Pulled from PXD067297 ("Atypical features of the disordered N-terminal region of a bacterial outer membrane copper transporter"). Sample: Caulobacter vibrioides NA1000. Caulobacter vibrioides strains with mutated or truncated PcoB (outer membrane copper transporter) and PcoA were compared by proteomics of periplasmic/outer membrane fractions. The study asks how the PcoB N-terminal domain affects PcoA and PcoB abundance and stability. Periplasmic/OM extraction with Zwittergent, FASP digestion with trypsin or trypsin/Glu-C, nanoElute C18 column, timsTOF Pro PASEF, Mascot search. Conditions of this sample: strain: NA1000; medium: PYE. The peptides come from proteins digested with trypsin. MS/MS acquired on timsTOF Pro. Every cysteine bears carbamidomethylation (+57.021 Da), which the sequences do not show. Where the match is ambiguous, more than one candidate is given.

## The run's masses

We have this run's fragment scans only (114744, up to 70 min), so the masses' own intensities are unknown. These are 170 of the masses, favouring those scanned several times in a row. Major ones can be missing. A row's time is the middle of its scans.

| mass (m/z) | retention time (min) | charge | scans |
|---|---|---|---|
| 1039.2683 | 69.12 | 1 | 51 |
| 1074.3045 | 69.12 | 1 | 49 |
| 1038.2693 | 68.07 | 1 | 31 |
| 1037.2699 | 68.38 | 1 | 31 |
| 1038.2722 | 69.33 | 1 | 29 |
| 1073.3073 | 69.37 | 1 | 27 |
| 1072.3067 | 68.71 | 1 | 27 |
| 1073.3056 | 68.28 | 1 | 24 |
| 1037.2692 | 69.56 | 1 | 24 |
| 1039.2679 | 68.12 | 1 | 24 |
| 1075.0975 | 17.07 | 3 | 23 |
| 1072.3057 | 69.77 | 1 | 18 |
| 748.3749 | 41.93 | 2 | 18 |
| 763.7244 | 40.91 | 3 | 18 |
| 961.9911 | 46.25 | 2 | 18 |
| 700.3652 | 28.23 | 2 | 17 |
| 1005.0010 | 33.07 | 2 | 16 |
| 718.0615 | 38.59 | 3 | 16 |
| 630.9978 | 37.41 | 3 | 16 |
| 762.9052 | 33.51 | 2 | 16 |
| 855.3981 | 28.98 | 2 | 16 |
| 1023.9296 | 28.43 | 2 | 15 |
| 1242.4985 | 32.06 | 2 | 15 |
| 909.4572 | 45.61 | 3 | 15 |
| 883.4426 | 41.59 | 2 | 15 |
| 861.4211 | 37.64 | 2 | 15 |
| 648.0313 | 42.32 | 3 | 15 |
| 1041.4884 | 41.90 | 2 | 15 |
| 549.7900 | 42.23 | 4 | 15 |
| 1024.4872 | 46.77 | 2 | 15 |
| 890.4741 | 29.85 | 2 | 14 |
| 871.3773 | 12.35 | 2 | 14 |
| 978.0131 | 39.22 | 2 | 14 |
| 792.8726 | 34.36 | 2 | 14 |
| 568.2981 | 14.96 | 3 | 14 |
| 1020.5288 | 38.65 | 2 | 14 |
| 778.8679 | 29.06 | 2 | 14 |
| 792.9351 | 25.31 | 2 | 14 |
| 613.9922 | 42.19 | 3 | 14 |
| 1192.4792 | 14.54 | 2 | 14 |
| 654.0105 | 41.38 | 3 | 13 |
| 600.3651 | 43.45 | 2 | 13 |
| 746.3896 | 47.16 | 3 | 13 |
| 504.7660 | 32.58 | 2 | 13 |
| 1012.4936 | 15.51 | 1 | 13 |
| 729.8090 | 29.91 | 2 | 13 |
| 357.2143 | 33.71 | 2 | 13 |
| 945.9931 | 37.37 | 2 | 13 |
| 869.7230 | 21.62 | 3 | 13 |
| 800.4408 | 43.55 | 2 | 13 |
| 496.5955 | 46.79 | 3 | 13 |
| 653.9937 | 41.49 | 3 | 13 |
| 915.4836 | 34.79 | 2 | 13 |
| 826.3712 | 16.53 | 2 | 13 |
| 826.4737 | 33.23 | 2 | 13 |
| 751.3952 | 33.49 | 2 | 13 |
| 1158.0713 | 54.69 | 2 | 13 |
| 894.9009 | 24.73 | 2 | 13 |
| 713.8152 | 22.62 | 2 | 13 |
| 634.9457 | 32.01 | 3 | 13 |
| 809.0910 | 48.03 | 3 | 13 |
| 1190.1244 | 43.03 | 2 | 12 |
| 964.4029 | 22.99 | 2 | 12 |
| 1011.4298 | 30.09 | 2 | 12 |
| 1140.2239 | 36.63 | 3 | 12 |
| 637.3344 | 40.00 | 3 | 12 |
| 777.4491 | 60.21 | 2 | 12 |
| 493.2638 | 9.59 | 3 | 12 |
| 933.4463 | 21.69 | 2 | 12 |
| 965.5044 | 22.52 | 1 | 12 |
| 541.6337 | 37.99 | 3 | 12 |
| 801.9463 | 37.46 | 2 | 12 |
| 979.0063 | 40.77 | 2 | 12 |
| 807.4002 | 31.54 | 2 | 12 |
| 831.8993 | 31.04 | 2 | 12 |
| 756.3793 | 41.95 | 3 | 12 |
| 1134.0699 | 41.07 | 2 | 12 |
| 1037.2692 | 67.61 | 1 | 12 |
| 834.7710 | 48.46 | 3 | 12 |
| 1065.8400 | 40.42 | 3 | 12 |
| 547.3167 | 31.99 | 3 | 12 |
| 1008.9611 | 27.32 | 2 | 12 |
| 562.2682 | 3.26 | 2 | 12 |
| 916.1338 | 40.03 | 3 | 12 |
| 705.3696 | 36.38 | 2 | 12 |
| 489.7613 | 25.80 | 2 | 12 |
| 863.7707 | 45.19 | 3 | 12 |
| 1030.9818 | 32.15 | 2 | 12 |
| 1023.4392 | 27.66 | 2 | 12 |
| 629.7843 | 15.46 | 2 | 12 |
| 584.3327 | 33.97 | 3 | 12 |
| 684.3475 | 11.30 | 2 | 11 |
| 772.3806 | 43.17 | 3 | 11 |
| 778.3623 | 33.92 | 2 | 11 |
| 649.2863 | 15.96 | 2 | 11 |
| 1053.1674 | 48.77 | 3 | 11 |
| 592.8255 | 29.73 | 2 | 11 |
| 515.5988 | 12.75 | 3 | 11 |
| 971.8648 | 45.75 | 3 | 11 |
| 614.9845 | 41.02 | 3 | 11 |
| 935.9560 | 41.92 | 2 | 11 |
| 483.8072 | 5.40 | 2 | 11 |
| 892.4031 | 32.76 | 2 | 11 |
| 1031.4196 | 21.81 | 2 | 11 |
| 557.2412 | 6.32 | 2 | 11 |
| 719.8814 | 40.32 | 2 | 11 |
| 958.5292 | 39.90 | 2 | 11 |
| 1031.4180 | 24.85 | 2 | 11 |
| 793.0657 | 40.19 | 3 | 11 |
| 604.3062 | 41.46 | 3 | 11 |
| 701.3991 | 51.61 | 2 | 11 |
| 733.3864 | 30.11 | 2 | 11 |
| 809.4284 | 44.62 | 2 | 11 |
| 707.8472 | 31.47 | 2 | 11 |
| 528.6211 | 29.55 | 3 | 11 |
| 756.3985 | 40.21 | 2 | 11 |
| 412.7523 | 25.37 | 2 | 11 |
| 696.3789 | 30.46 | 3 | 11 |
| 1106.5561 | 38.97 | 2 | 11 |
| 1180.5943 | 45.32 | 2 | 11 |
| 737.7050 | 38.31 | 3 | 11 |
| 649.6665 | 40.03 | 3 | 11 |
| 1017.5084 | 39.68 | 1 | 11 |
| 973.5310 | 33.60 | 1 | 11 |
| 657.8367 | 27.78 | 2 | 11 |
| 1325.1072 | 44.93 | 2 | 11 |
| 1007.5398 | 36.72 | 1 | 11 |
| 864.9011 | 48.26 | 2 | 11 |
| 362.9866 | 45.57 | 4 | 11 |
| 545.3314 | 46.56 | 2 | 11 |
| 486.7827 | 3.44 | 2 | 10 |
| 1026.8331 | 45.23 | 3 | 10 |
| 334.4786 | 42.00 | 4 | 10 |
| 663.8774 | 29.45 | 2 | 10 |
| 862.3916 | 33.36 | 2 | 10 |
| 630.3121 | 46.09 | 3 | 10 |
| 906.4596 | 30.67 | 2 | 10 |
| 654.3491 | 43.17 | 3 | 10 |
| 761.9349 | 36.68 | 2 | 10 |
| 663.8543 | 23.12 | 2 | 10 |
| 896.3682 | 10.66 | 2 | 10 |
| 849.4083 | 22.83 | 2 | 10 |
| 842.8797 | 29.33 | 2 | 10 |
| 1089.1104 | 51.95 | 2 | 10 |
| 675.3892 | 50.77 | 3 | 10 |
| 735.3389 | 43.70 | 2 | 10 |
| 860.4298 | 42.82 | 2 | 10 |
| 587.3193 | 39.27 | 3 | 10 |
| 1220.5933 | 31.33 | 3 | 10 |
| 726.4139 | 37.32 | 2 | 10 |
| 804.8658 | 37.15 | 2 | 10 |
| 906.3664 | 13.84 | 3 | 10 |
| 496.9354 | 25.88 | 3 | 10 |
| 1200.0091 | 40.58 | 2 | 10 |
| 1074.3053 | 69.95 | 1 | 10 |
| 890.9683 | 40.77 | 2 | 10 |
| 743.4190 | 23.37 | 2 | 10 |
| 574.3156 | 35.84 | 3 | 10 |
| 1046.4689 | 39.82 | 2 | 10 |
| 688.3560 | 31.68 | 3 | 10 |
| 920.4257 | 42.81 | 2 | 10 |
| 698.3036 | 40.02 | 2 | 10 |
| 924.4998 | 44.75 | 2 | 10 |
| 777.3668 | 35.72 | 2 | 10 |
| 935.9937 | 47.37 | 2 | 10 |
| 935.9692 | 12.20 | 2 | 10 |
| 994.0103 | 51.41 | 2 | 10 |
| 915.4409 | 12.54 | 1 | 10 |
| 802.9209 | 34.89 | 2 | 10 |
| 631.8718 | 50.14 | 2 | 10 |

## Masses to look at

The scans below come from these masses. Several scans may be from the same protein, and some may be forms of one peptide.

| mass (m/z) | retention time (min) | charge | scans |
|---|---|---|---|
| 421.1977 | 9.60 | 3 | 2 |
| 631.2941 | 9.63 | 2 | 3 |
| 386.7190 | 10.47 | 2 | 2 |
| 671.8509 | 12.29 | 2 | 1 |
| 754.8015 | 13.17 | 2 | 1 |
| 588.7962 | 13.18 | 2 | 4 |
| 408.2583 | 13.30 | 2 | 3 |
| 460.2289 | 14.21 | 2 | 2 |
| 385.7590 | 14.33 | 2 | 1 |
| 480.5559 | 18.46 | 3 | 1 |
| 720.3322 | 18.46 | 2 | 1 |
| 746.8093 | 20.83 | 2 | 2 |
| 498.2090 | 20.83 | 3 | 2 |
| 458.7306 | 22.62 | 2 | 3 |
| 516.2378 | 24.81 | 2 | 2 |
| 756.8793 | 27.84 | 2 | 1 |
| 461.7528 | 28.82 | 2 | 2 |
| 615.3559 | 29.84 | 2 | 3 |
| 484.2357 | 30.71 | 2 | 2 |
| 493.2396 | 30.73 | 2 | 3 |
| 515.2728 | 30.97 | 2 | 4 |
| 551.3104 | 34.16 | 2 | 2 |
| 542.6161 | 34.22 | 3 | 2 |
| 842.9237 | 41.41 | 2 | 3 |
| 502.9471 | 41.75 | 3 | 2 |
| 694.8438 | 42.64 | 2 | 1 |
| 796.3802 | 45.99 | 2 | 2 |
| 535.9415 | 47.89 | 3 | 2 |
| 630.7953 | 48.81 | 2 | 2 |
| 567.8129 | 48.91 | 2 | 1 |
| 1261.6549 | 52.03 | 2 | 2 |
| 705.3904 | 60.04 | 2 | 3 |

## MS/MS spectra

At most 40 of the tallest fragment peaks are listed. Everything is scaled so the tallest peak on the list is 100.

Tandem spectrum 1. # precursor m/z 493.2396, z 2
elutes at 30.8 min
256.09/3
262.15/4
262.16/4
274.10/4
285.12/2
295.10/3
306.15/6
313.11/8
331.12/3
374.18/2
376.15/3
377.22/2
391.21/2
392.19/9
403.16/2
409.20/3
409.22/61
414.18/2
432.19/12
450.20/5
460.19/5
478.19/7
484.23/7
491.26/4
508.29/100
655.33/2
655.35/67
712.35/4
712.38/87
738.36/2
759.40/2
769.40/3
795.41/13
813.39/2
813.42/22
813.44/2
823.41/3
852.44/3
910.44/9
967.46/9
Peak labels:
| m/z | ion |
|---|---|
| 262.15 | y2 |
| 409.22 | y3 |
| 508.29 | y4 |
| 655.35 | y5 |
| 712.38 | y6 |
| 813.42 | y7 |
| 274.10 | b3 |
| 331.12 | b4 |
| 478.19 | b5 |
| 391.21 | y3-H2O |
| 392.19 | y3-NH3 |
| 491.26 | y4-NH3 |
| 795.41 | y7-H2O |
| 910.44 | y8-H2O |
| 256.09 | b3-H2O |
| 313.11 | b4-H2O |
| 460.19 | b5-H2O |
| 450.20 | a5 |
| 484.23 | p-H2O^2+ |
| 306.15 | internal TGF |
Best candidate: GDTGFVFSR
Reliability: almost certain, 99%

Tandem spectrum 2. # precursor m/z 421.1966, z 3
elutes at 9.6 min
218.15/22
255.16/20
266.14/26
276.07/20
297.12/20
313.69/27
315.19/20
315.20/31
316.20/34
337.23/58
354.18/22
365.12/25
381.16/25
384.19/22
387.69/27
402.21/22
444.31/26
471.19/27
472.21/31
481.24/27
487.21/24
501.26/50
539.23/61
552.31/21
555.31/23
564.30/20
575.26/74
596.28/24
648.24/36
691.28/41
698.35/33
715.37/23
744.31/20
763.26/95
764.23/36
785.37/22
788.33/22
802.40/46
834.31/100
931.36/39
Peak labels:
| m/z | ion |
|---|---|
| 218.15 | y2 |
| 315.20 | y3 |
| 715.37 | y6 |
| 802.40 | y7 |
| 539.23 | y9^2+ |
| 698.35 | y6-NH3 |
| 785.37 | y7-NH3 |
Best candidate: LADCSERDPAK
Reliability: almost certain, 99%

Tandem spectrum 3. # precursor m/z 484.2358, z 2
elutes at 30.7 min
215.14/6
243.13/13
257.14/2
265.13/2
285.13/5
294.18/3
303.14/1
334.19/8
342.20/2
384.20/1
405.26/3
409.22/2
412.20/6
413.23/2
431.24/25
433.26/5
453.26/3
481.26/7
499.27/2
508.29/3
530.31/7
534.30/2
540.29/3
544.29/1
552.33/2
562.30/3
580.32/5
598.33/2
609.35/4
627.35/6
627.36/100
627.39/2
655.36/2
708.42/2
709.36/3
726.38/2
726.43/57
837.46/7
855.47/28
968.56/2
Peak labels:
| m/z | ion |
|---|---|
| 409.22 | y3 |
| 508.29 | y4 |
| 655.36 | y5 |
Best candidate: GDT[-18.0106]GFVFSR
Reliability: less likely, 20%
Could also be: GD[-18.0106]TGFVFSR [less likely, 15%]; none of these [more likely than not, 65%]
Positional isomers that this scan does not fully resolve.

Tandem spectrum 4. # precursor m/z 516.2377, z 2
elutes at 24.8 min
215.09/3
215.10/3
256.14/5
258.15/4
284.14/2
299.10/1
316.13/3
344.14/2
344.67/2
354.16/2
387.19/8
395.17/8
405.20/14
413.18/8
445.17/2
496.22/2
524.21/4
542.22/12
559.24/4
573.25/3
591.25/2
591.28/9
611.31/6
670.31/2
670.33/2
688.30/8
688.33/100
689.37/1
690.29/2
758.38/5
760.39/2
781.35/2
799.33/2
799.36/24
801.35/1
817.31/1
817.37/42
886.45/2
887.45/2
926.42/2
Peak labels:
| m/z | ion |
|---|---|
| 405.20 | y3 |
| 591.28 | y4 |
| 688.33 | y5 |
| 344.67 | y5^2+ |
| 817.37 | y6 |
| 215.10 | b2 |
| 344.14 | b3 |
| 258.15 | y2-H2O |
| 387.19 | y3-H2O |
| 670.33 | y5-H2O |
| 799.36 | y6-H2O |
| 256.14 | internal PW-CO |
| 284.14 | internal PW |
| 316.13 | internal WE |
| 395.17 | internal EPW-H2O |
| 413.18 | internal EPW |
| 445.17 | internal WEE |
| 542.22 | internal EPWE |
Best candidate: DVEPWEEK
Reliability: almost certain, 99%

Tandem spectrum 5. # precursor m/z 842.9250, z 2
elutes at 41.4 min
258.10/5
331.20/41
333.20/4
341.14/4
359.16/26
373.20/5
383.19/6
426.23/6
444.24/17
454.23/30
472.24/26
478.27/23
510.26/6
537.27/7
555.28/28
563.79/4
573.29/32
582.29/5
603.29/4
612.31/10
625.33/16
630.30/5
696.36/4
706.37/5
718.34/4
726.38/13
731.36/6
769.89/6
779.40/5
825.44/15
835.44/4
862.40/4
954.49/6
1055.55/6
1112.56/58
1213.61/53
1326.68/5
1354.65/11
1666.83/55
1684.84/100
Peak labels:
| m/z | ion |
|---|---|
| 331.20 | y3 |
| 478.27 | y4 |
| 625.33 | y5 |
| 726.38 | y6 |
| 825.44 | y7 |
| 954.49 | y8 |
| 1055.55 | y9 |
| 1112.56 | y10 |
| 1213.61 | y11 |
| 1326.68 | y12 |
| 258.10 | b3 |
| 359.16 | b4 |
| 472.24 | b5 |
| 573.29 | b6 |
| 630.30 | b7 |
| 731.36 | b8 |
| 1354.65 | b13 |
| 769.89 | y14-H2O^2+ |
| 341.14 | b4-H2O |
| 454.23 | b5-H2O |
| 555.28 | b6-H2O |
| 612.31 | b7-H2O |
| 444.24 | a5 |
| 1684.84 | p |
Best candidate: AGETLTGTEVTFFPSK
Reliability: almost certain, 99%

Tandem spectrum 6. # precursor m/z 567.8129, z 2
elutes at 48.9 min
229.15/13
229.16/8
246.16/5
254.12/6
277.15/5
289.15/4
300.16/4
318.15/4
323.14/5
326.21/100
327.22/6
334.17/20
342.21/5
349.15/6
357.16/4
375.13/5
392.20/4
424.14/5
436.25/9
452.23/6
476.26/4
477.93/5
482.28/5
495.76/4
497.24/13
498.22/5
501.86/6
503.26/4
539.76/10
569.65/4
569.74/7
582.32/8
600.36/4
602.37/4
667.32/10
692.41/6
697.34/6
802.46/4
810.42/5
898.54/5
Peak labels:
| m/z | ion |
|---|---|
| 229.16 | y2 |
| 326.21 | y3 |
| 334.17 | b3 |
| 497.24 | b4 |
| 436.25 | y4-H2O |
Best candidate: GYIYIAQPPL
Reliability: about even, 60%
Could also be: none of these [about even, 40%]

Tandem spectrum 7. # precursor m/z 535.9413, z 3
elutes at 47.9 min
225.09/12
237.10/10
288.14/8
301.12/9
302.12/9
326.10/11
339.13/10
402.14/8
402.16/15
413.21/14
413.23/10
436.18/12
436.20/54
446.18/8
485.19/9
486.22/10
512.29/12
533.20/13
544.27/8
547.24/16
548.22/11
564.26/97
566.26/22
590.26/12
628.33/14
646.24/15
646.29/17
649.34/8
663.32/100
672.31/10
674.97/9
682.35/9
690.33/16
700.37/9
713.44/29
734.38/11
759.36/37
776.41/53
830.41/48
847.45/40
Peak labels:
| m/z | ion |
|---|---|
| 436.20 | y3 |
| 564.26 | y4 |
| 663.32 | y5 |
| 776.41 | y6 |
| 847.45 | y7 |
| 533.20 | b5 |
| 646.29 | b6 |
| 759.36 | b7 |
| 830.41 | b8 |
Best candidate: MTGQDLLALVQTCR
Reliability: almost certain, 99%

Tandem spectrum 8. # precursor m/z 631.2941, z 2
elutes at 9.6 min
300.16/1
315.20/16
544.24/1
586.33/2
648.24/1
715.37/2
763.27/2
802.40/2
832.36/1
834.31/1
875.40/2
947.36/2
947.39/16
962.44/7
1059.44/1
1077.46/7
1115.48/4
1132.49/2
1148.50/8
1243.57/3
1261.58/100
The same neutral mass as scan 2, in a different charge state and at about the same time. The peaks in common include scan 2's y3, y6 and y7.
Peak labels:
| m/z | ion |
|---|---|
| 315.20 | y3 |
| 586.33 | y5 |
| 715.37 | y6 |
| 802.40 | y7 |
| 962.44 | y8 |
| 1077.46 | y9 |
| 1148.50 | y10 |
| 300.16 | b3 |
| 832.36 | b7 |
| 947.39 | b8 |
| 1115.48 | b10 |
| 1059.44 | y9-H2O |
| 1261.58 | p |
Best candidate: LADCSERDPAK
Reliability: almost certain, 99%

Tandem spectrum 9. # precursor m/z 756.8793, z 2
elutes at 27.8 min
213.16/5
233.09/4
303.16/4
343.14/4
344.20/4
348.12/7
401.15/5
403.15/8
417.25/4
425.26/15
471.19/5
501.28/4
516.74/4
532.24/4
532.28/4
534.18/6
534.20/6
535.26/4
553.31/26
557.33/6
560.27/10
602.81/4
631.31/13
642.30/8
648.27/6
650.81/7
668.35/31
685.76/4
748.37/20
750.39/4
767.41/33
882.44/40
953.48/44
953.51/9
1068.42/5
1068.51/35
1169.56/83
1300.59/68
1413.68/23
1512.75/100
Peak labels:
| m/z | ion |
|---|---|
| 425.26 | y3 |
| 553.31 | y5 |
| 668.35 | y6 |
| 767.41 | y7 |
| 882.44 | y8 |
| 953.48 | y9 |
| 1068.51 | y10 |
| 1169.56 | y11 |
| 1300.59 | y12 |
| 650.81 | y12^2+ |
| 1413.68 | y13 |
| 213.16 | b2 |
| 344.20 | b3 |
| 560.27 | b5 |
| 631.31 | b6 |
| 750.39 | y7-NH3 |
| 642.30 | y12-NH3^2+ |
| 748.37 | p-NH3^2+ |
| 1512.75 | p |
| 348.12 | internal MTD |
Best candidate: VLMTDADVDGAHIR
Reliability: almost certain, 99%

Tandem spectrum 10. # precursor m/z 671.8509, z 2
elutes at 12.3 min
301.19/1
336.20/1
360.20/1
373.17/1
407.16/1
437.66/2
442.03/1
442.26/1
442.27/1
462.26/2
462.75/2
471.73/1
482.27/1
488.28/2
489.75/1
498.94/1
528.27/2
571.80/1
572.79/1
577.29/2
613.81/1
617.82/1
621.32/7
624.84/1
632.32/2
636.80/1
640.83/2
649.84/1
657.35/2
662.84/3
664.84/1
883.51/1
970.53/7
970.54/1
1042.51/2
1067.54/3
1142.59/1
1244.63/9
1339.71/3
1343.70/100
Peak labels:
| m/z | ion |
|---|---|
| 301.19 | y3 |
| 883.51 | y8 |
| 442.26 | y8^2+ |
| 970.53 | y9 |
| 1142.59 | y11 |
| 571.80 | y11^2+ |
| 373.17 | b4 |
| 1042.51 | b10 |
| 1067.54 | y10-H2O |
| 613.81 | y12-NH3^2+ |
| 662.84 | p-H2O^2+ |
Best candidate: VTGDSPVRTEGPK
Reliability: highly likely, 90%

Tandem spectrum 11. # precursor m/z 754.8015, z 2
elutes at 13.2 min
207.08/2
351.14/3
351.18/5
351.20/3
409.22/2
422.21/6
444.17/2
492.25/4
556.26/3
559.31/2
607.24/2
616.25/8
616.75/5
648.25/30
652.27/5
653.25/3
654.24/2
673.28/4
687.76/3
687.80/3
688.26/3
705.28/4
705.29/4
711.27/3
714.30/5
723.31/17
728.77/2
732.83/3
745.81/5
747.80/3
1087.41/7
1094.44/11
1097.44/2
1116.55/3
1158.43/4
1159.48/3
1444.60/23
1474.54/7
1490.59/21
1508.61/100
Peak labels:
| m/z | ion |
|---|---|
| 409.22 | y3 |
| 556.26 | y4 |
| 1087.41 | y9 |
| 1158.43 | y10 |
| 648.25 | y11^2+ |
| 705.28 | y12^2+ |
| 351.18 | b3 |
| 422.21 | b4 |
| 652.27 | b6 |
| 723.31 | b7 |
| 1094.44 | y10-CH4SO |
| 616.25 | y11-CH4SO^2+ |
| 673.28 | y12-CH4SO^2+ |
| 705.29 | b7-H2O |
| 745.81 | p-H2O^2+ |
| 1508.61 | p |
Best candidate: VNHADDADDM[+15.9949]FSR
Reliability: highly likely, 90%

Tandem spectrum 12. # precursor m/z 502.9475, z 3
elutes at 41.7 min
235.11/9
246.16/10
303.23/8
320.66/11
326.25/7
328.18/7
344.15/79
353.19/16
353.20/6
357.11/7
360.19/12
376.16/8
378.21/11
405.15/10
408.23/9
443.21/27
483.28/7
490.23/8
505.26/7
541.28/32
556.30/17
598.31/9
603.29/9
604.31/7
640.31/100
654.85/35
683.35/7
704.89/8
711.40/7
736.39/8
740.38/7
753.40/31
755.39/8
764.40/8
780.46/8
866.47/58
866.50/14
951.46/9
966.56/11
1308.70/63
Peak labels:
| m/z | ion |
|---|---|
| 246.16 | y2 |
| 640.31 | y6 |
| 320.66 | y6^2+ |
| 753.40 | y7 |
| 866.47 | y8 |
| 483.28 | y9^2+ |
| 598.31 | y11^2+ |
| 1308.70 | y12 |
| 654.85 | y12^2+ |
| 736.39 | y7-NH3 |
| 326.25 | internal VLL |
| 344.15 | internal LDD |
| 443.21 | internal VLDD |
Best candidate: VVLDDVLLHAADAR
Reliability: almost certain, 99%

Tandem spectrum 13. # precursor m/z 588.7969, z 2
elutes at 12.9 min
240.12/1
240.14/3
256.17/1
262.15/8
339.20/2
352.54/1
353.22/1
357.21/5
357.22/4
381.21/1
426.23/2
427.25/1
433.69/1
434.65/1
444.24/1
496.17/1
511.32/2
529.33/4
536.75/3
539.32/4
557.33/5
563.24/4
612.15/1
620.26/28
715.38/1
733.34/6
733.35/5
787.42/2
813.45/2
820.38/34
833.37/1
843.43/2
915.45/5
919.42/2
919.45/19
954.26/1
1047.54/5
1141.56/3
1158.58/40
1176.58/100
Peak labels:
| m/z | ion |
|---|---|
| 262.15 | y2 |
| 563.24 | y5 |
| 620.26 | y6 |
| 733.35 | y7 |
| 820.38 | y8 |
| 919.45 | y9 |
| 1047.54 | y10 |
| 357.21 | b3 |
| 444.24 | b4 |
| 557.33 | b5 |
| 240.14 | b2-H2O |
| 339.20 | b3-H2O |
| 539.32 | b5-H2O |
| 529.33 | a5 |
| 1176.58 | p |
Best candidate: EKVSLGGEDSR
Reliability: almost certain, 99%

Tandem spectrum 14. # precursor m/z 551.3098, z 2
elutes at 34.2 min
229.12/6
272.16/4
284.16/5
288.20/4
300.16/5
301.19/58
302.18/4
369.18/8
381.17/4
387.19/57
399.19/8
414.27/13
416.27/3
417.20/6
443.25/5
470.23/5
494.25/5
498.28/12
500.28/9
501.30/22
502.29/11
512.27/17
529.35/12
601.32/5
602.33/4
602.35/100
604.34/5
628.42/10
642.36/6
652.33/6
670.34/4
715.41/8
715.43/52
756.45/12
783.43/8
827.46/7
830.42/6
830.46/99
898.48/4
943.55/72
Peak labels:
| m/z | ion |
|---|---|
| 301.19 | y3 |
| 414.27 | y4 |
| 501.30 | y5 |
| 602.35 | y6 |
| 715.43 | y7 |
| 830.46 | y8 |
| 943.55 | y9 |
| 272.16 | b3 |
| 387.19 | b4 |
| 500.28 | b5 |
| 601.32 | b6 |
| 284.16 | y3-NH3 |
| 369.18 | b4-H2O |
| 670.34 | b7-H2O |
| 783.43 | b8-H2O |
| 229.12 | internal LD |
| 300.16 | internal ALD |
| 417.20 | internal DITS |
| 443.25 | internal LDIT |
Best candidate: SALDITSLPGK
Reliability: almost certain, 99%

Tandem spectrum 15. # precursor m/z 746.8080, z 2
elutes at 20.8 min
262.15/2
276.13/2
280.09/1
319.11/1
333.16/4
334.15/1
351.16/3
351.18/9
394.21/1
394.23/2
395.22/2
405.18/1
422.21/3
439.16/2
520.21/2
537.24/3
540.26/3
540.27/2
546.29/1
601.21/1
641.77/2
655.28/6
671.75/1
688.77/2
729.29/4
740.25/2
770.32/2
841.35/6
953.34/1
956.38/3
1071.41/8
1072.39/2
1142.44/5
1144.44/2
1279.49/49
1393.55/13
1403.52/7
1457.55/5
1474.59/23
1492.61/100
Compared with scan 11, the neutral mass is about 15.99 Da lighter. The peaks in common include that scan's b3 and b4. Shifted by that mass: scan 11's y4 to 540.26, y9 to 1071.41, y10 to 1142.44.
Peak labels:
| m/z | ion |
|---|---|
| 262.15 | y2 |
| 540.26 | y4 |
| 655.28 | y5 |
| 770.32 | y6 |
| 841.35 | y7 |
| 956.38 | y8 |
| 1071.41 | y9 |
| 1142.44 | y10 |
| 1279.49 | y11 |
| 1393.55 | y12 |
| 351.18 | b3 |
| 422.21 | b4 |
| 537.24 | b5 |
| 688.77 | y12-NH3^2+ |
| 333.16 | b3-H2O |
| 334.15 | b3-NH3 |
| 405.18 | b4-NH3 |
| 520.21 | b5-NH3 |
| 1492.61 | p |
| 439.16 | internal HADD |
Best candidate: VNHADDADDMFSR
Reliability: almost certain, 99%

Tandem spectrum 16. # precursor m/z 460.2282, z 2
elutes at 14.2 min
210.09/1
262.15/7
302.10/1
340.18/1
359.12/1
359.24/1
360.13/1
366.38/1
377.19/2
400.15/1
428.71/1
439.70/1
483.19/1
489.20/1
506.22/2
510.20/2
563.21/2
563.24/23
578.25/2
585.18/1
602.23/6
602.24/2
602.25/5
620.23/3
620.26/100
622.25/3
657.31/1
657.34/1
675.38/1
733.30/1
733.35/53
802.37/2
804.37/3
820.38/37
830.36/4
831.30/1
Relative to scan 13, this peptide measures about 257.14 Da lighter. Shared peaks include that scan's y2, y5, y6, y7 and y8.
Peak labels:
| m/z | ion |
|---|---|
| 262.15 | y2 |
| 506.22 | y4 |
| 563.24 | y5 |
| 620.26 | y6 |
| 733.35 | y7 |
| 820.38 | y8 |
| 489.20 | y4-NH3 |
| 602.25 | y6-H2O |
| 802.37 | y8-H2O |
| 302.10 | internal GED |
| 359.12 | internal GGED |
Best candidate: VSLGGEDSR
Reliability: almost certain, 99%

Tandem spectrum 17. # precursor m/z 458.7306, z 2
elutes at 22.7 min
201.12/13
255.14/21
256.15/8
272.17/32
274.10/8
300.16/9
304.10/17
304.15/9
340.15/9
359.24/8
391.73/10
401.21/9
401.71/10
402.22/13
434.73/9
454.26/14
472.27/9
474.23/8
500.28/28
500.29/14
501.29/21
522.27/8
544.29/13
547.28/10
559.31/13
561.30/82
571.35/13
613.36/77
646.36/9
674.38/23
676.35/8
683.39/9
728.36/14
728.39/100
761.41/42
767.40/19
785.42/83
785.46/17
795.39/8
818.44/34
Peak labels:
| m/z | ion |
|---|---|
| 272.17 | y2 |
| 401.21 | y3 |
| 500.28 | y4 |
| 613.36 | y5 |
| 728.39 | y6 |
| 785.42 | y7 |
| 304.10 | b3 |
| 255.14 | y2-NH3 |
| 767.40 | y7-H2O |
Best candidate: MGDLVEPR
Reliability: almost certain, 99%

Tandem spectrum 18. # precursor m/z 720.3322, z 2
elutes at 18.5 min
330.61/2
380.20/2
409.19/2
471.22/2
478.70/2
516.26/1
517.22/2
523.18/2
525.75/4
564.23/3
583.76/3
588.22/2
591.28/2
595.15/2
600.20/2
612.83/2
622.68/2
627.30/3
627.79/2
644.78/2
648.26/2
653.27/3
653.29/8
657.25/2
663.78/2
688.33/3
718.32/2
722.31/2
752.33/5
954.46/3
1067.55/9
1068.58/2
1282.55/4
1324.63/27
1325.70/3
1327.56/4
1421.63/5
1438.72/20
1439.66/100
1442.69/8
Compared with scan 4, the neutral mass is about 408.19 Da heavier. Recurring here: scan 4's y4 and y5. Shifted by that mass: that scan's b3 to 752.33 (b6 here).
Peak labels:
| m/z | ion |
|---|---|
| 591.28 | y4 |
| 688.33 | y5 |
| 1324.63 | y10 |
| 409.19 | b3 |
| 752.33 | b6 |
| 1439.66 | p |
Best candidate: DHRDVEPWEEK
Reliability: highly likely, 90%

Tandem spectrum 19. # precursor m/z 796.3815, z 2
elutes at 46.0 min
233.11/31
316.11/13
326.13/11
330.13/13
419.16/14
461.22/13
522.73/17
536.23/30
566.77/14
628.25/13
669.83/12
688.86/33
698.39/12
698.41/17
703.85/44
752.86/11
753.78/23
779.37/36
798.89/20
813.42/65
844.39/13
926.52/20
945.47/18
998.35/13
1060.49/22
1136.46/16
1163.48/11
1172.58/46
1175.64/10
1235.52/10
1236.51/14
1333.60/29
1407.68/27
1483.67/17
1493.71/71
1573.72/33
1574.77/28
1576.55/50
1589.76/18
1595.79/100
Peak labels:
| m/z | ion |
|---|---|
| 233.11 | y2 |
| 461.22 | y4 |
| 945.47 | b8 |
| 1060.49 | b9 |
Best candidate: EFIQENALDAEVDV
Reliability: highly likely, 90%
Probable co-eluting peptide: VSAYDMLDHMAVLK/2 at m/z 796.89, with b5 536.23, y6 698.41, y8 926.52, b10 1163.48, y10 1172.58, y13 1493.71

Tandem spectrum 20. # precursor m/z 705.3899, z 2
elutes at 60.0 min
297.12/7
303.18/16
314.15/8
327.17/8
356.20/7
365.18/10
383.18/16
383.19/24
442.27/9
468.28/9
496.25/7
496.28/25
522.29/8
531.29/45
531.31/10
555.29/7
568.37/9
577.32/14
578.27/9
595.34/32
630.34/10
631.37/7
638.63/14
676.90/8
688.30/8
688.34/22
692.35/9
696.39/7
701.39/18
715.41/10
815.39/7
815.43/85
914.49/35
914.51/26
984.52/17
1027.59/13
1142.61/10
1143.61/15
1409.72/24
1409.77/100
Peak labels:
| m/z | ion |
|---|---|
| 303.18 | y3 |
| 531.29 | y5 |
| 701.39 | y7 |
| 815.43 | y8 |
| 914.51 | y9 |
| 1027.59 | y10 |
| 1142.61 | y11 |
| 383.19 | b4 |
| 496.28 | b5 |
| 595.34 | b6 |
| 365.18 | b4-H2O |
| 692.35 | b7-NH3 |
| 468.28 | a5 |
| 696.39 | p-H2O^2+ |
| 1409.77 | p |
Best candidate: GPLDLVNAVLDAGR
Reliability: almost certain, 99%

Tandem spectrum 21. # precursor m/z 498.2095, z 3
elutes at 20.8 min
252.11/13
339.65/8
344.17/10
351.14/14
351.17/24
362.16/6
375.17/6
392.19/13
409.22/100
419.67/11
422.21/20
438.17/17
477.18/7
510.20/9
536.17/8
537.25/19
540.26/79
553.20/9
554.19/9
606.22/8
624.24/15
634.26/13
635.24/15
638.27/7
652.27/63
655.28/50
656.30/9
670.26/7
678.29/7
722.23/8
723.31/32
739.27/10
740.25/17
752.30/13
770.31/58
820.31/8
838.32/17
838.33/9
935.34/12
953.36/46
The same neutral mass as scan 15, in a different charge state and at about the same time. Shared peaks include scan 15's b3, b4, b5, y4, y5 and y6.
Peak labels:
| m/z | ion |
|---|---|
| 409.22 | y3 |
| 540.26 | y4 |
| 655.28 | y5 |
| 770.31 | y6 |
| 351.17 | b3 |
| 422.21 | b4 |
| 537.25 | b5 |
| 652.27 | b6 |
| 723.31 | b7 |
| 362.16 | b7^2+ |
| 838.33 | b8 |
| 419.67 | b8^2+ |
| 953.36 | b9 |
| 477.18 | b9^2+ |
| 392.19 | y3-NH3 |
| 638.27 | y5-NH3 |
| 752.30 | y6-H2O |
| 634.26 | b6-H2O |
| 635.24 | b6-NH3 |
| 820.31 | b8-H2O |
| 935.34 | b9-H2O |
| 252.11 | internal NH |
Best candidate: VNHADDADDMFSR
Reliability: almost certain, 99%

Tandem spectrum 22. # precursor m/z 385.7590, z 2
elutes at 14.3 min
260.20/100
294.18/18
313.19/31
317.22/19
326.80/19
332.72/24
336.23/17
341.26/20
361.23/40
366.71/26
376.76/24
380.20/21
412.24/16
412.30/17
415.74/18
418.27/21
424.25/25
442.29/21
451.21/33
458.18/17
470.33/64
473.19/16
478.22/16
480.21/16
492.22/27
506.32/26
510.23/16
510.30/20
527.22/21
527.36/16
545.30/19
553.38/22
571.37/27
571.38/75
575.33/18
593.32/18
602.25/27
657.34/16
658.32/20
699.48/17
Peak labels:
| m/z | ion |
|---|---|
| 260.20 | y2 |
| 470.33 | y4 |
| 571.38 | y5 |
| 699.48 | y6 |
| 553.38 | y5-H2O |
| 376.76 | p-H2O^2+ |
Best candidate: AKTPLLK
Reliability: highly likely, 95%

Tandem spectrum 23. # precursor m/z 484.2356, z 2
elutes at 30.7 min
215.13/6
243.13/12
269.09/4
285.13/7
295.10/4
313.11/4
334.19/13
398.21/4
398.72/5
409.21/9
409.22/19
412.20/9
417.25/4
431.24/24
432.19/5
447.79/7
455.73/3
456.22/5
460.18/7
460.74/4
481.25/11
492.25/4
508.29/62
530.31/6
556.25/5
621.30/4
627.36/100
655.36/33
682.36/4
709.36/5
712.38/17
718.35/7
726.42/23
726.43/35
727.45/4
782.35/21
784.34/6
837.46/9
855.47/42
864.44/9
Compared with scan 1, this peptide measures about 18.01 Da lighter. Recurring here: scan 1's y3, y4, y5 and y6. Shifted by that mass: that scan's b5 to 460.18.
Peak labels:
| m/z | ion |
|---|---|
| 409.22 | y3 |
| 508.29 | y4 |
| 655.36 | y5 |
| 712.38 | y6 |
| 398.21 | y7^2+ |
| 455.73 | y8^2+ |
| 460.18 | b5 |
| 432.19 | a5 |
Best candidate: GDT[-18.0106]GFVFSR
Reliability: more likely than not, 75%
Could also be: GD[-18.0106]TGFVFSR [less likely, 10%]
Positional isomers that this scan does not fully resolve.

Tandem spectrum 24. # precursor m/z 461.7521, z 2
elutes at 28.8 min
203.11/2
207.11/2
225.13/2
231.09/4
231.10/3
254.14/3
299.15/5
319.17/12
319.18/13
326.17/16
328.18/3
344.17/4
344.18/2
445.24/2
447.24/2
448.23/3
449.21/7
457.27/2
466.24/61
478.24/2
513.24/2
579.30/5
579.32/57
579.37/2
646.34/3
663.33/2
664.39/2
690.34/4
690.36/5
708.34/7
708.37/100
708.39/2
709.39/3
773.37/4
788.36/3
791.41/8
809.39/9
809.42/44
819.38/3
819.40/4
Peak labels:
| m/z | ion |
|---|---|
| 319.17 | y3 |
| 466.24 | y4 |
| 579.32 | y5 |
| 708.37 | y6 |
| 809.42 | y7 |
| 344.18 | b3 |
| 457.27 | b4 |
| 448.23 | y4-H2O |
| 449.21 | y4-NH3 |
| 690.36 | y6-H2O |
| 791.41 | y7-H2O |
| 326.17 | b3-H2O |
| 231.10 | internal TE |
Best candidate: LTEIFSGR
Reliability: almost certain, 99%

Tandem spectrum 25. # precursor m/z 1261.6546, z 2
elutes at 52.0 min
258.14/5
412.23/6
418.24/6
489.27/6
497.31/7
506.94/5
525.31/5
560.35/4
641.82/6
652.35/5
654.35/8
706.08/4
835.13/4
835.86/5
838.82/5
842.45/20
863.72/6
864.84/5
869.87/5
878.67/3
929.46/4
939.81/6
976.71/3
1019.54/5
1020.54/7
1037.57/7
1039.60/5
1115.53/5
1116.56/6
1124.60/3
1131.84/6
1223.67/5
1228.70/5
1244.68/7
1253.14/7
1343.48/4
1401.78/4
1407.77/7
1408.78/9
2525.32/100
Peak labels:
| m/z | ion |
|---|---|
| 418.24 | y4 |
| 489.27 | y5 |
| 842.45 | y9 |
| 1115.53 | y12 |
| 412.23 | b5 |
| 525.31 | b6 |
| 654.35 | b7 |
| 1037.57 | b11 |
| 1124.60 | b12 |
| 1407.77 | b15 |
| 1019.54 | b11-H2O |
| 1020.54 | b11-NH3 |
| 497.31 | a6 |
| 1253.14 | p-NH3^2+ |
| 258.14 | internal LSG |
| 1408.78 | b15 M+1 |
Best candidate: APATAIEQAALSGLLGESPNAAAAATR
Reliability: highly likely, 90%

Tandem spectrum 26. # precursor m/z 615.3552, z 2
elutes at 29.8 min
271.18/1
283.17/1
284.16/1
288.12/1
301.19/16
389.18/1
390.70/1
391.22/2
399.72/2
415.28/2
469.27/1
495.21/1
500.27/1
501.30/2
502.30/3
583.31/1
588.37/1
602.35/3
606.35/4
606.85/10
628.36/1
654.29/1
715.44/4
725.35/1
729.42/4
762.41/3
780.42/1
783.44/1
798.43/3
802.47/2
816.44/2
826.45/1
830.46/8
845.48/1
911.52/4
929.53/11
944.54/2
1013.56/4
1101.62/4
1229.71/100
Against scan 14, the neutral mass is about 128.09 Da heavier. Recurring here: that scan's y3, y5, y6, y7 and y8. Moved by the same mass: scan 14's b5 to 628.36 (b6 here), b6 to 729.42 (b7 here).
Peak labels:
| m/z | ion |
|---|---|
| 301.19 | y3 |
| 501.30 | y5 |
| 602.35 | y6 |
| 715.44 | y7 |
| 830.46 | y8 |
| 1101.62 | y11 |
| 628.36 | b6 |
| 729.42 | b7 |
| 816.44 | b8 |
| 929.53 | b9 |
| 284.16 | y3-NH3 |
| 798.43 | b8-H2O |
| 399.72 | b8-H2O^2+ |
| 911.52 | b9-H2O |
| 606.35 | p-H2O^2+ |
| 606.85 | p-NH3^2+ |
| 1229.71 | p |
Best candidate: KSALDITSLPGK
Reliability: almost certain, 99%
Probable co-eluting peptide: AESVADAQSLIK/2 at m/z 616.33, with b3 288.12, y5 588.37, y8 845.48, y9 944.54

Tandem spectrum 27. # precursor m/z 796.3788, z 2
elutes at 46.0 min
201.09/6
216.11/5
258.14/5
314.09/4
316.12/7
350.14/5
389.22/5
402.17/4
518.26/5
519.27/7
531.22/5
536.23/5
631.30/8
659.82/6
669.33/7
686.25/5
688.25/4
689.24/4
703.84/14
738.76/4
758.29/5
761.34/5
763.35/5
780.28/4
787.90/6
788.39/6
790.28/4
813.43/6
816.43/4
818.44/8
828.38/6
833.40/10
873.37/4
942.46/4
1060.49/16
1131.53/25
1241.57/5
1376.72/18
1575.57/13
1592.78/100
Peak labels:
| m/z | ion |
|---|---|
| 518.26 | b4 |
| 761.34 | b6 |
| 1060.49 | b9 |
| 1131.53 | b10 |
Best candidate: EFIQENALDAEVDV
Reliability: highly likely, 90%

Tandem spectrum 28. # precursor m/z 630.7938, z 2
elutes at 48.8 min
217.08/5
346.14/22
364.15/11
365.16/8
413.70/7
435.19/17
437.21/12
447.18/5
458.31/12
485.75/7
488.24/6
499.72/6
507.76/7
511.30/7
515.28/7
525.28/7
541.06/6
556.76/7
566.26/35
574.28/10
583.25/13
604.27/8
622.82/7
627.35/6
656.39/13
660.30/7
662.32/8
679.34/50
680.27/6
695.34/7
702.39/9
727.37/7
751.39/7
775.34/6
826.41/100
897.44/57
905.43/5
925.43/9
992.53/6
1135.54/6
Peak labels:
| m/z | ion |
|---|---|
| 437.21 | y3 |
| 566.26 | y4 |
| 679.34 | y5 |
| 826.41 | y6 |
| 897.44 | y7 |
| 217.08 | b2 |
| 364.15 | b3 |
| 435.19 | b4 |
| 695.34 | b6 |
| 662.32 | y5-NH3 |
| 346.14 | b3-H2O |
Best candidate: DTFAFIEFDR
Reliability: highly likely, 90%

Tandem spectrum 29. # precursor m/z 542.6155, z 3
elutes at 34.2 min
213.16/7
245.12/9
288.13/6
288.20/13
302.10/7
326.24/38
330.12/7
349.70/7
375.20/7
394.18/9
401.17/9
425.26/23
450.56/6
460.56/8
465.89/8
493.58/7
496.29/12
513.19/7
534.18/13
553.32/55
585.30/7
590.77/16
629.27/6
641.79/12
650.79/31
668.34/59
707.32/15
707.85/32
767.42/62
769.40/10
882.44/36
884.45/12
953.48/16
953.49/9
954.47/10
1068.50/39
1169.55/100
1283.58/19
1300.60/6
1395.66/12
Relative to scan 9, this peptide measures about 113.08 Da heavier. Recurring here: that scan's y6, y7, y8, y9, y10, y11, y12 and y12^2+. Shifted by that mass: scan 9's b2 to 326.24 (b3 here).
Peak labels:
| m/z | ion |
|---|---|
| 288.20 | y2 |
| 425.26 | y3 |
| 496.29 | y4 |
| 553.32 | y5 |
| 668.34 | y6 |
| 767.42 | y7 |
| 882.44 | y8 |
| 953.48 | y9 |
| 1068.50 | y10 |
| 1169.55 | y11 |
| 1300.60 | y12 |
| 650.79 | y12^2+ |
| 213.16 | b2 |
| 326.24 | b3 |
| 375.20 | y7-H2O^2+ |
| 1283.58 | y12-NH3 |
| 641.79 | y12-H2O^2+ |
| 1395.66 | y13-H2O |
| 401.17 | internal DADV |
Best candidate: IVLMTDADVDGAHIR
Reliability: almost certain, 99%

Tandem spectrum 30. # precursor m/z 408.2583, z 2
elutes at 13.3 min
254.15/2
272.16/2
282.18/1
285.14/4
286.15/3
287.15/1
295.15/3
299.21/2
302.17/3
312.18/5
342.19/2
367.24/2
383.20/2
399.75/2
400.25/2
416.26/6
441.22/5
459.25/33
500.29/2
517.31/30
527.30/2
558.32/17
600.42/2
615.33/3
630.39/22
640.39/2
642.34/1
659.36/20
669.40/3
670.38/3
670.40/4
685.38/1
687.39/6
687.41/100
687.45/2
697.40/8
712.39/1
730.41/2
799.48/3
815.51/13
Peak labels:
| m/z | ion |
|---|---|
| 416.26 | y3 |
| 517.31 | y4 |
| 630.39 | y5 |
| 687.41 | y6 |
| 400.25 | b4 |
| 286.15 | y2-NH3 |
| 500.29 | y4-NH3 |
| 669.40 | y6-H2O |
| 670.38 | y6-NH3 |
| 815.51 | p |
Best candidate: KGLTIQR
Reliability: almost certain, 99%

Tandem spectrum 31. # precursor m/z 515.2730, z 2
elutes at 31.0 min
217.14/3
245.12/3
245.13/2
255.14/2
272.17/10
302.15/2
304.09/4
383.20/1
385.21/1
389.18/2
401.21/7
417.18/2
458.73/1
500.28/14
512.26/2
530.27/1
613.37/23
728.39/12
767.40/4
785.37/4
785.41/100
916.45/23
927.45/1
Compared with scan 17, the neutral mass is about 113.08 Da heavier. Recurring here: that scan's y2, y3, y4, y5, y6 and y7. Moved by the same mass: that scan's b3 to 417.18 (b4 here).
Peak labels:
| m/z | ion |
|---|---|
| 272.17 | y2 |
| 401.21 | y3 |
| 500.28 | y4 |
| 613.37 | y5 |
| 728.39 | y6 |
| 785.41 | y7 |
| 916.45 | y8 |
| 458.73 | y8^2+ |
| 245.13 | b2 |
| 302.15 | b3 |
| 417.18 | b4 |
| 530.27 | b5 |
| 255.14 | y2-NH3 |
| 383.20 | y3-H2O |
| 767.40 | y7-H2O |
| 512.26 | b5-H2O |
| 217.14 | a2 |
| 389.18 | a4 |
| 304.09 | internal MGD |
| 385.21 | internal GDLV |
Best candidate: LMGDLVEPR
Reliability: almost certain, 99%

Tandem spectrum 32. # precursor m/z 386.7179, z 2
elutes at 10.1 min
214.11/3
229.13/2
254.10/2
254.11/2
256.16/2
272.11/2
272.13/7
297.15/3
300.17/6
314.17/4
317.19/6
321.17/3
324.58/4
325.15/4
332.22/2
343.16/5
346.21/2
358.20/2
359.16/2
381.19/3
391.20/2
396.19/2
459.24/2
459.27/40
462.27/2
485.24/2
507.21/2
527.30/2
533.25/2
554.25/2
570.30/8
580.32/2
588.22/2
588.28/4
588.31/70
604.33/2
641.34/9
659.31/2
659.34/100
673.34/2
Peak labels:
| m/z | ion |
|---|---|
| 317.19 | y3 |
| 459.27 | y5 |
| 588.31 | y6 |
| 659.34 | y7 |
| 314.17 | b3 |
| 229.13 | y2-NH3 |
| 300.17 | y3-NH3 |
| 570.30 | y6-H2O |
| 641.34 | y7-H2O |
| 321.17 | y7-H2O^2+ |
| 343.16 | internal AEAA |
Best candidate: IAEAAAAR
Reliability: almost certain, 98%

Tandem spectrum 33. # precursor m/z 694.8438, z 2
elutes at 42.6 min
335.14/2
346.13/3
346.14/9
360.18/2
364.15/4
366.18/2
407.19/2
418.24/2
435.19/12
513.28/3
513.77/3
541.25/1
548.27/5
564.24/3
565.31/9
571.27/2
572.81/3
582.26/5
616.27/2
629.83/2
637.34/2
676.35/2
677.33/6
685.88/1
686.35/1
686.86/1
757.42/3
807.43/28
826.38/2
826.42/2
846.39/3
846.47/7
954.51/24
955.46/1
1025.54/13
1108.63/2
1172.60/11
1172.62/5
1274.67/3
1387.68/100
Relative to scan 28, this peptide measures about 128.10 Da heavier. The peaks in common include that scan's b3 and b4. Shifted by that mass: that scan's y3 to 565.31 (y4 here), y5 to 807.43 (y6 here), y6 to 954.51 (y7 here), y7 to 1025.54 (y8 here).
Peak labels:
| m/z | ion |
|---|---|
| 418.24 | y3 |
| 565.31 | y4 |
| 807.43 | y6 |
| 954.51 | y7 |
| 1025.54 | y8 |
| 513.28 | y8^2+ |
| 1172.62 | y9 |
| 637.34 | y10^2+ |
| 364.15 | b3 |
| 435.19 | b4 |
| 582.26 | b5 |
| 548.27 | y4-NH3 |
| 676.35 | y5-H2O |
| 346.14 | b3-H2O |
| 564.24 | b5-H2O |
| 677.33 | b6-H2O |
| 407.19 | a4 |
| 366.18 | internal FAF |
Best candidate: DTFAFIEFDRK
Reliability: almost certain, 99%

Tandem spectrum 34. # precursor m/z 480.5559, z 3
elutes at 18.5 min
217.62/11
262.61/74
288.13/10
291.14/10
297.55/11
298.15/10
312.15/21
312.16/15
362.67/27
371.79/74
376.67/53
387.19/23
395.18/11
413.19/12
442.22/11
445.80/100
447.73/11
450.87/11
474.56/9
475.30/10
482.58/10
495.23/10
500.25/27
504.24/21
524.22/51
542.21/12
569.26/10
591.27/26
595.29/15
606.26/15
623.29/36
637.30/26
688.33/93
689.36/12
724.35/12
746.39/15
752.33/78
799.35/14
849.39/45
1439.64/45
The same neutral mass as scan 18, at another charge and at about the same time. Recurring here: that scan's b6, y4 and y5.
Peak labels:
| m/z | ion |
|---|---|
| 591.27 | y4 |
| 688.33 | y5 |
| 442.22 | y10^3+ |
| 524.22 | b4 |
| 262.61 | b4^2+ |
| 623.29 | b5 |
| 312.15 | b5^2+ |
| 752.33 | b6 |
| 376.67 | b6^2+ |
| 849.39 | b7 |
| 387.19 | y3-H2O |
| 799.35 | y6-H2O |
| 606.26 | b5-NH3 |
| 595.29 | a5 |
| 474.56 | p-H2O^3+ |
| 1439.64 | p |
Best candidate: DHRDVEPWEEK
Reliability: highly likely, 90%

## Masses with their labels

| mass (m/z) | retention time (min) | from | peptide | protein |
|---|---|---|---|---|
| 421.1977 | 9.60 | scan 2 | LADCSERDPAK | gyrB |
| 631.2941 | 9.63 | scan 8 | LADCSERDPAK | gyrB |
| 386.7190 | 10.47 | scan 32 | IAEAAAAR | gyrB |
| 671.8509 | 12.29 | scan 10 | VTGDSPVRTEGPK | gyrB |
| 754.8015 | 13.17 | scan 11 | VNHADDADDM[+15.9949]FSR | gyrB |
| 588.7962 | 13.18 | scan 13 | EKVSLGGEDSR | gyrB |
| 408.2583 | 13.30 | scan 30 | KGLTIQR | gyrB |
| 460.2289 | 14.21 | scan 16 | VSLGGEDSR | gyrB |
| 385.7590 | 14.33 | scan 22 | AKTPLLK | gyrB |
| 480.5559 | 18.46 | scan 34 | DHRDVEPWEEK | gyrB |
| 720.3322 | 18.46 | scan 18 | DHRDVEPWEEK | gyrB |
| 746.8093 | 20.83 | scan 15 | VNHADDADDMFSR | gyrB |
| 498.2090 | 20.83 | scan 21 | VNHADDADDMFSR | gyrB |
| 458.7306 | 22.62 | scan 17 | MGDLVEPR | gyrB |
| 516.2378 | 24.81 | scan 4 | DVEPWEEK | gyrB |
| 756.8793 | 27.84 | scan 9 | VLMTDADVDGAHIR | gyrB |
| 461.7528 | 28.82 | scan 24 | LTEIFSGR | gyrB |
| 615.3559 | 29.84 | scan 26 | KSALDITSLPGK | gyrB |
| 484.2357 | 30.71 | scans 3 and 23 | GDT[-18.0106]GFVFSR (site uncertain) | gyrB |
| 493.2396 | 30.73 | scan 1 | GDTGFVFSR | gyrB |
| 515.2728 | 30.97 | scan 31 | LMGDLVEPR | gyrB |
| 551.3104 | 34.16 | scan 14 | SALDITSLPGK | gyrB |
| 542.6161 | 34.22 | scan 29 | IVLMTDADVDGAHIR | gyrB |
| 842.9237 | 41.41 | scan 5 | AGETLTGTEVTFFPSK | gyrB |
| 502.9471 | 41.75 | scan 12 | VVLDDVLLHAADAR | gyrB |
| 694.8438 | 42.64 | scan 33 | DTFAFIEFDRK | gyrB |
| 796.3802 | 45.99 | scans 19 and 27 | EFIQENALDAEVDV | gyrB |
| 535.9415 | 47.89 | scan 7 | MTGQDLLALVQTCR | gyrB |
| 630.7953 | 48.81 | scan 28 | DTFAFIEFDR | gyrB |
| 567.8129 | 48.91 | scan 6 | GYIYIAQPPL (uncertain) | gyrB, if the peptide is right |
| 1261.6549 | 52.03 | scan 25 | APATAIEQAALSGLLGESPNAAAAATR | gyrB |
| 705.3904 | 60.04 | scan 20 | GPLDLVNAVLDAGR | gyrB |

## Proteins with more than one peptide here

- Scans 1, 2, 4, 5, 7, 8, 9, 10, 11, 12, 13, 14, 15, 16, 17, 18, 19, 20, 21, 22, 23, 24, 25, 26, 27, 28, 29, 30, 31, 32, 33 and 34: 26 peptides of DNA gyrase subunit B (gyrB, B8GXQ0). These scans cover residues 161-200, 222-232, 249-255, 323-333, 392-399, 412-434, 510-524, 591-604, 617-643, 660-668, 677-690, 699-706, 720-740, 769-790 and 792-805 of its 805 residues. Scans 3 and 6 may belong here too.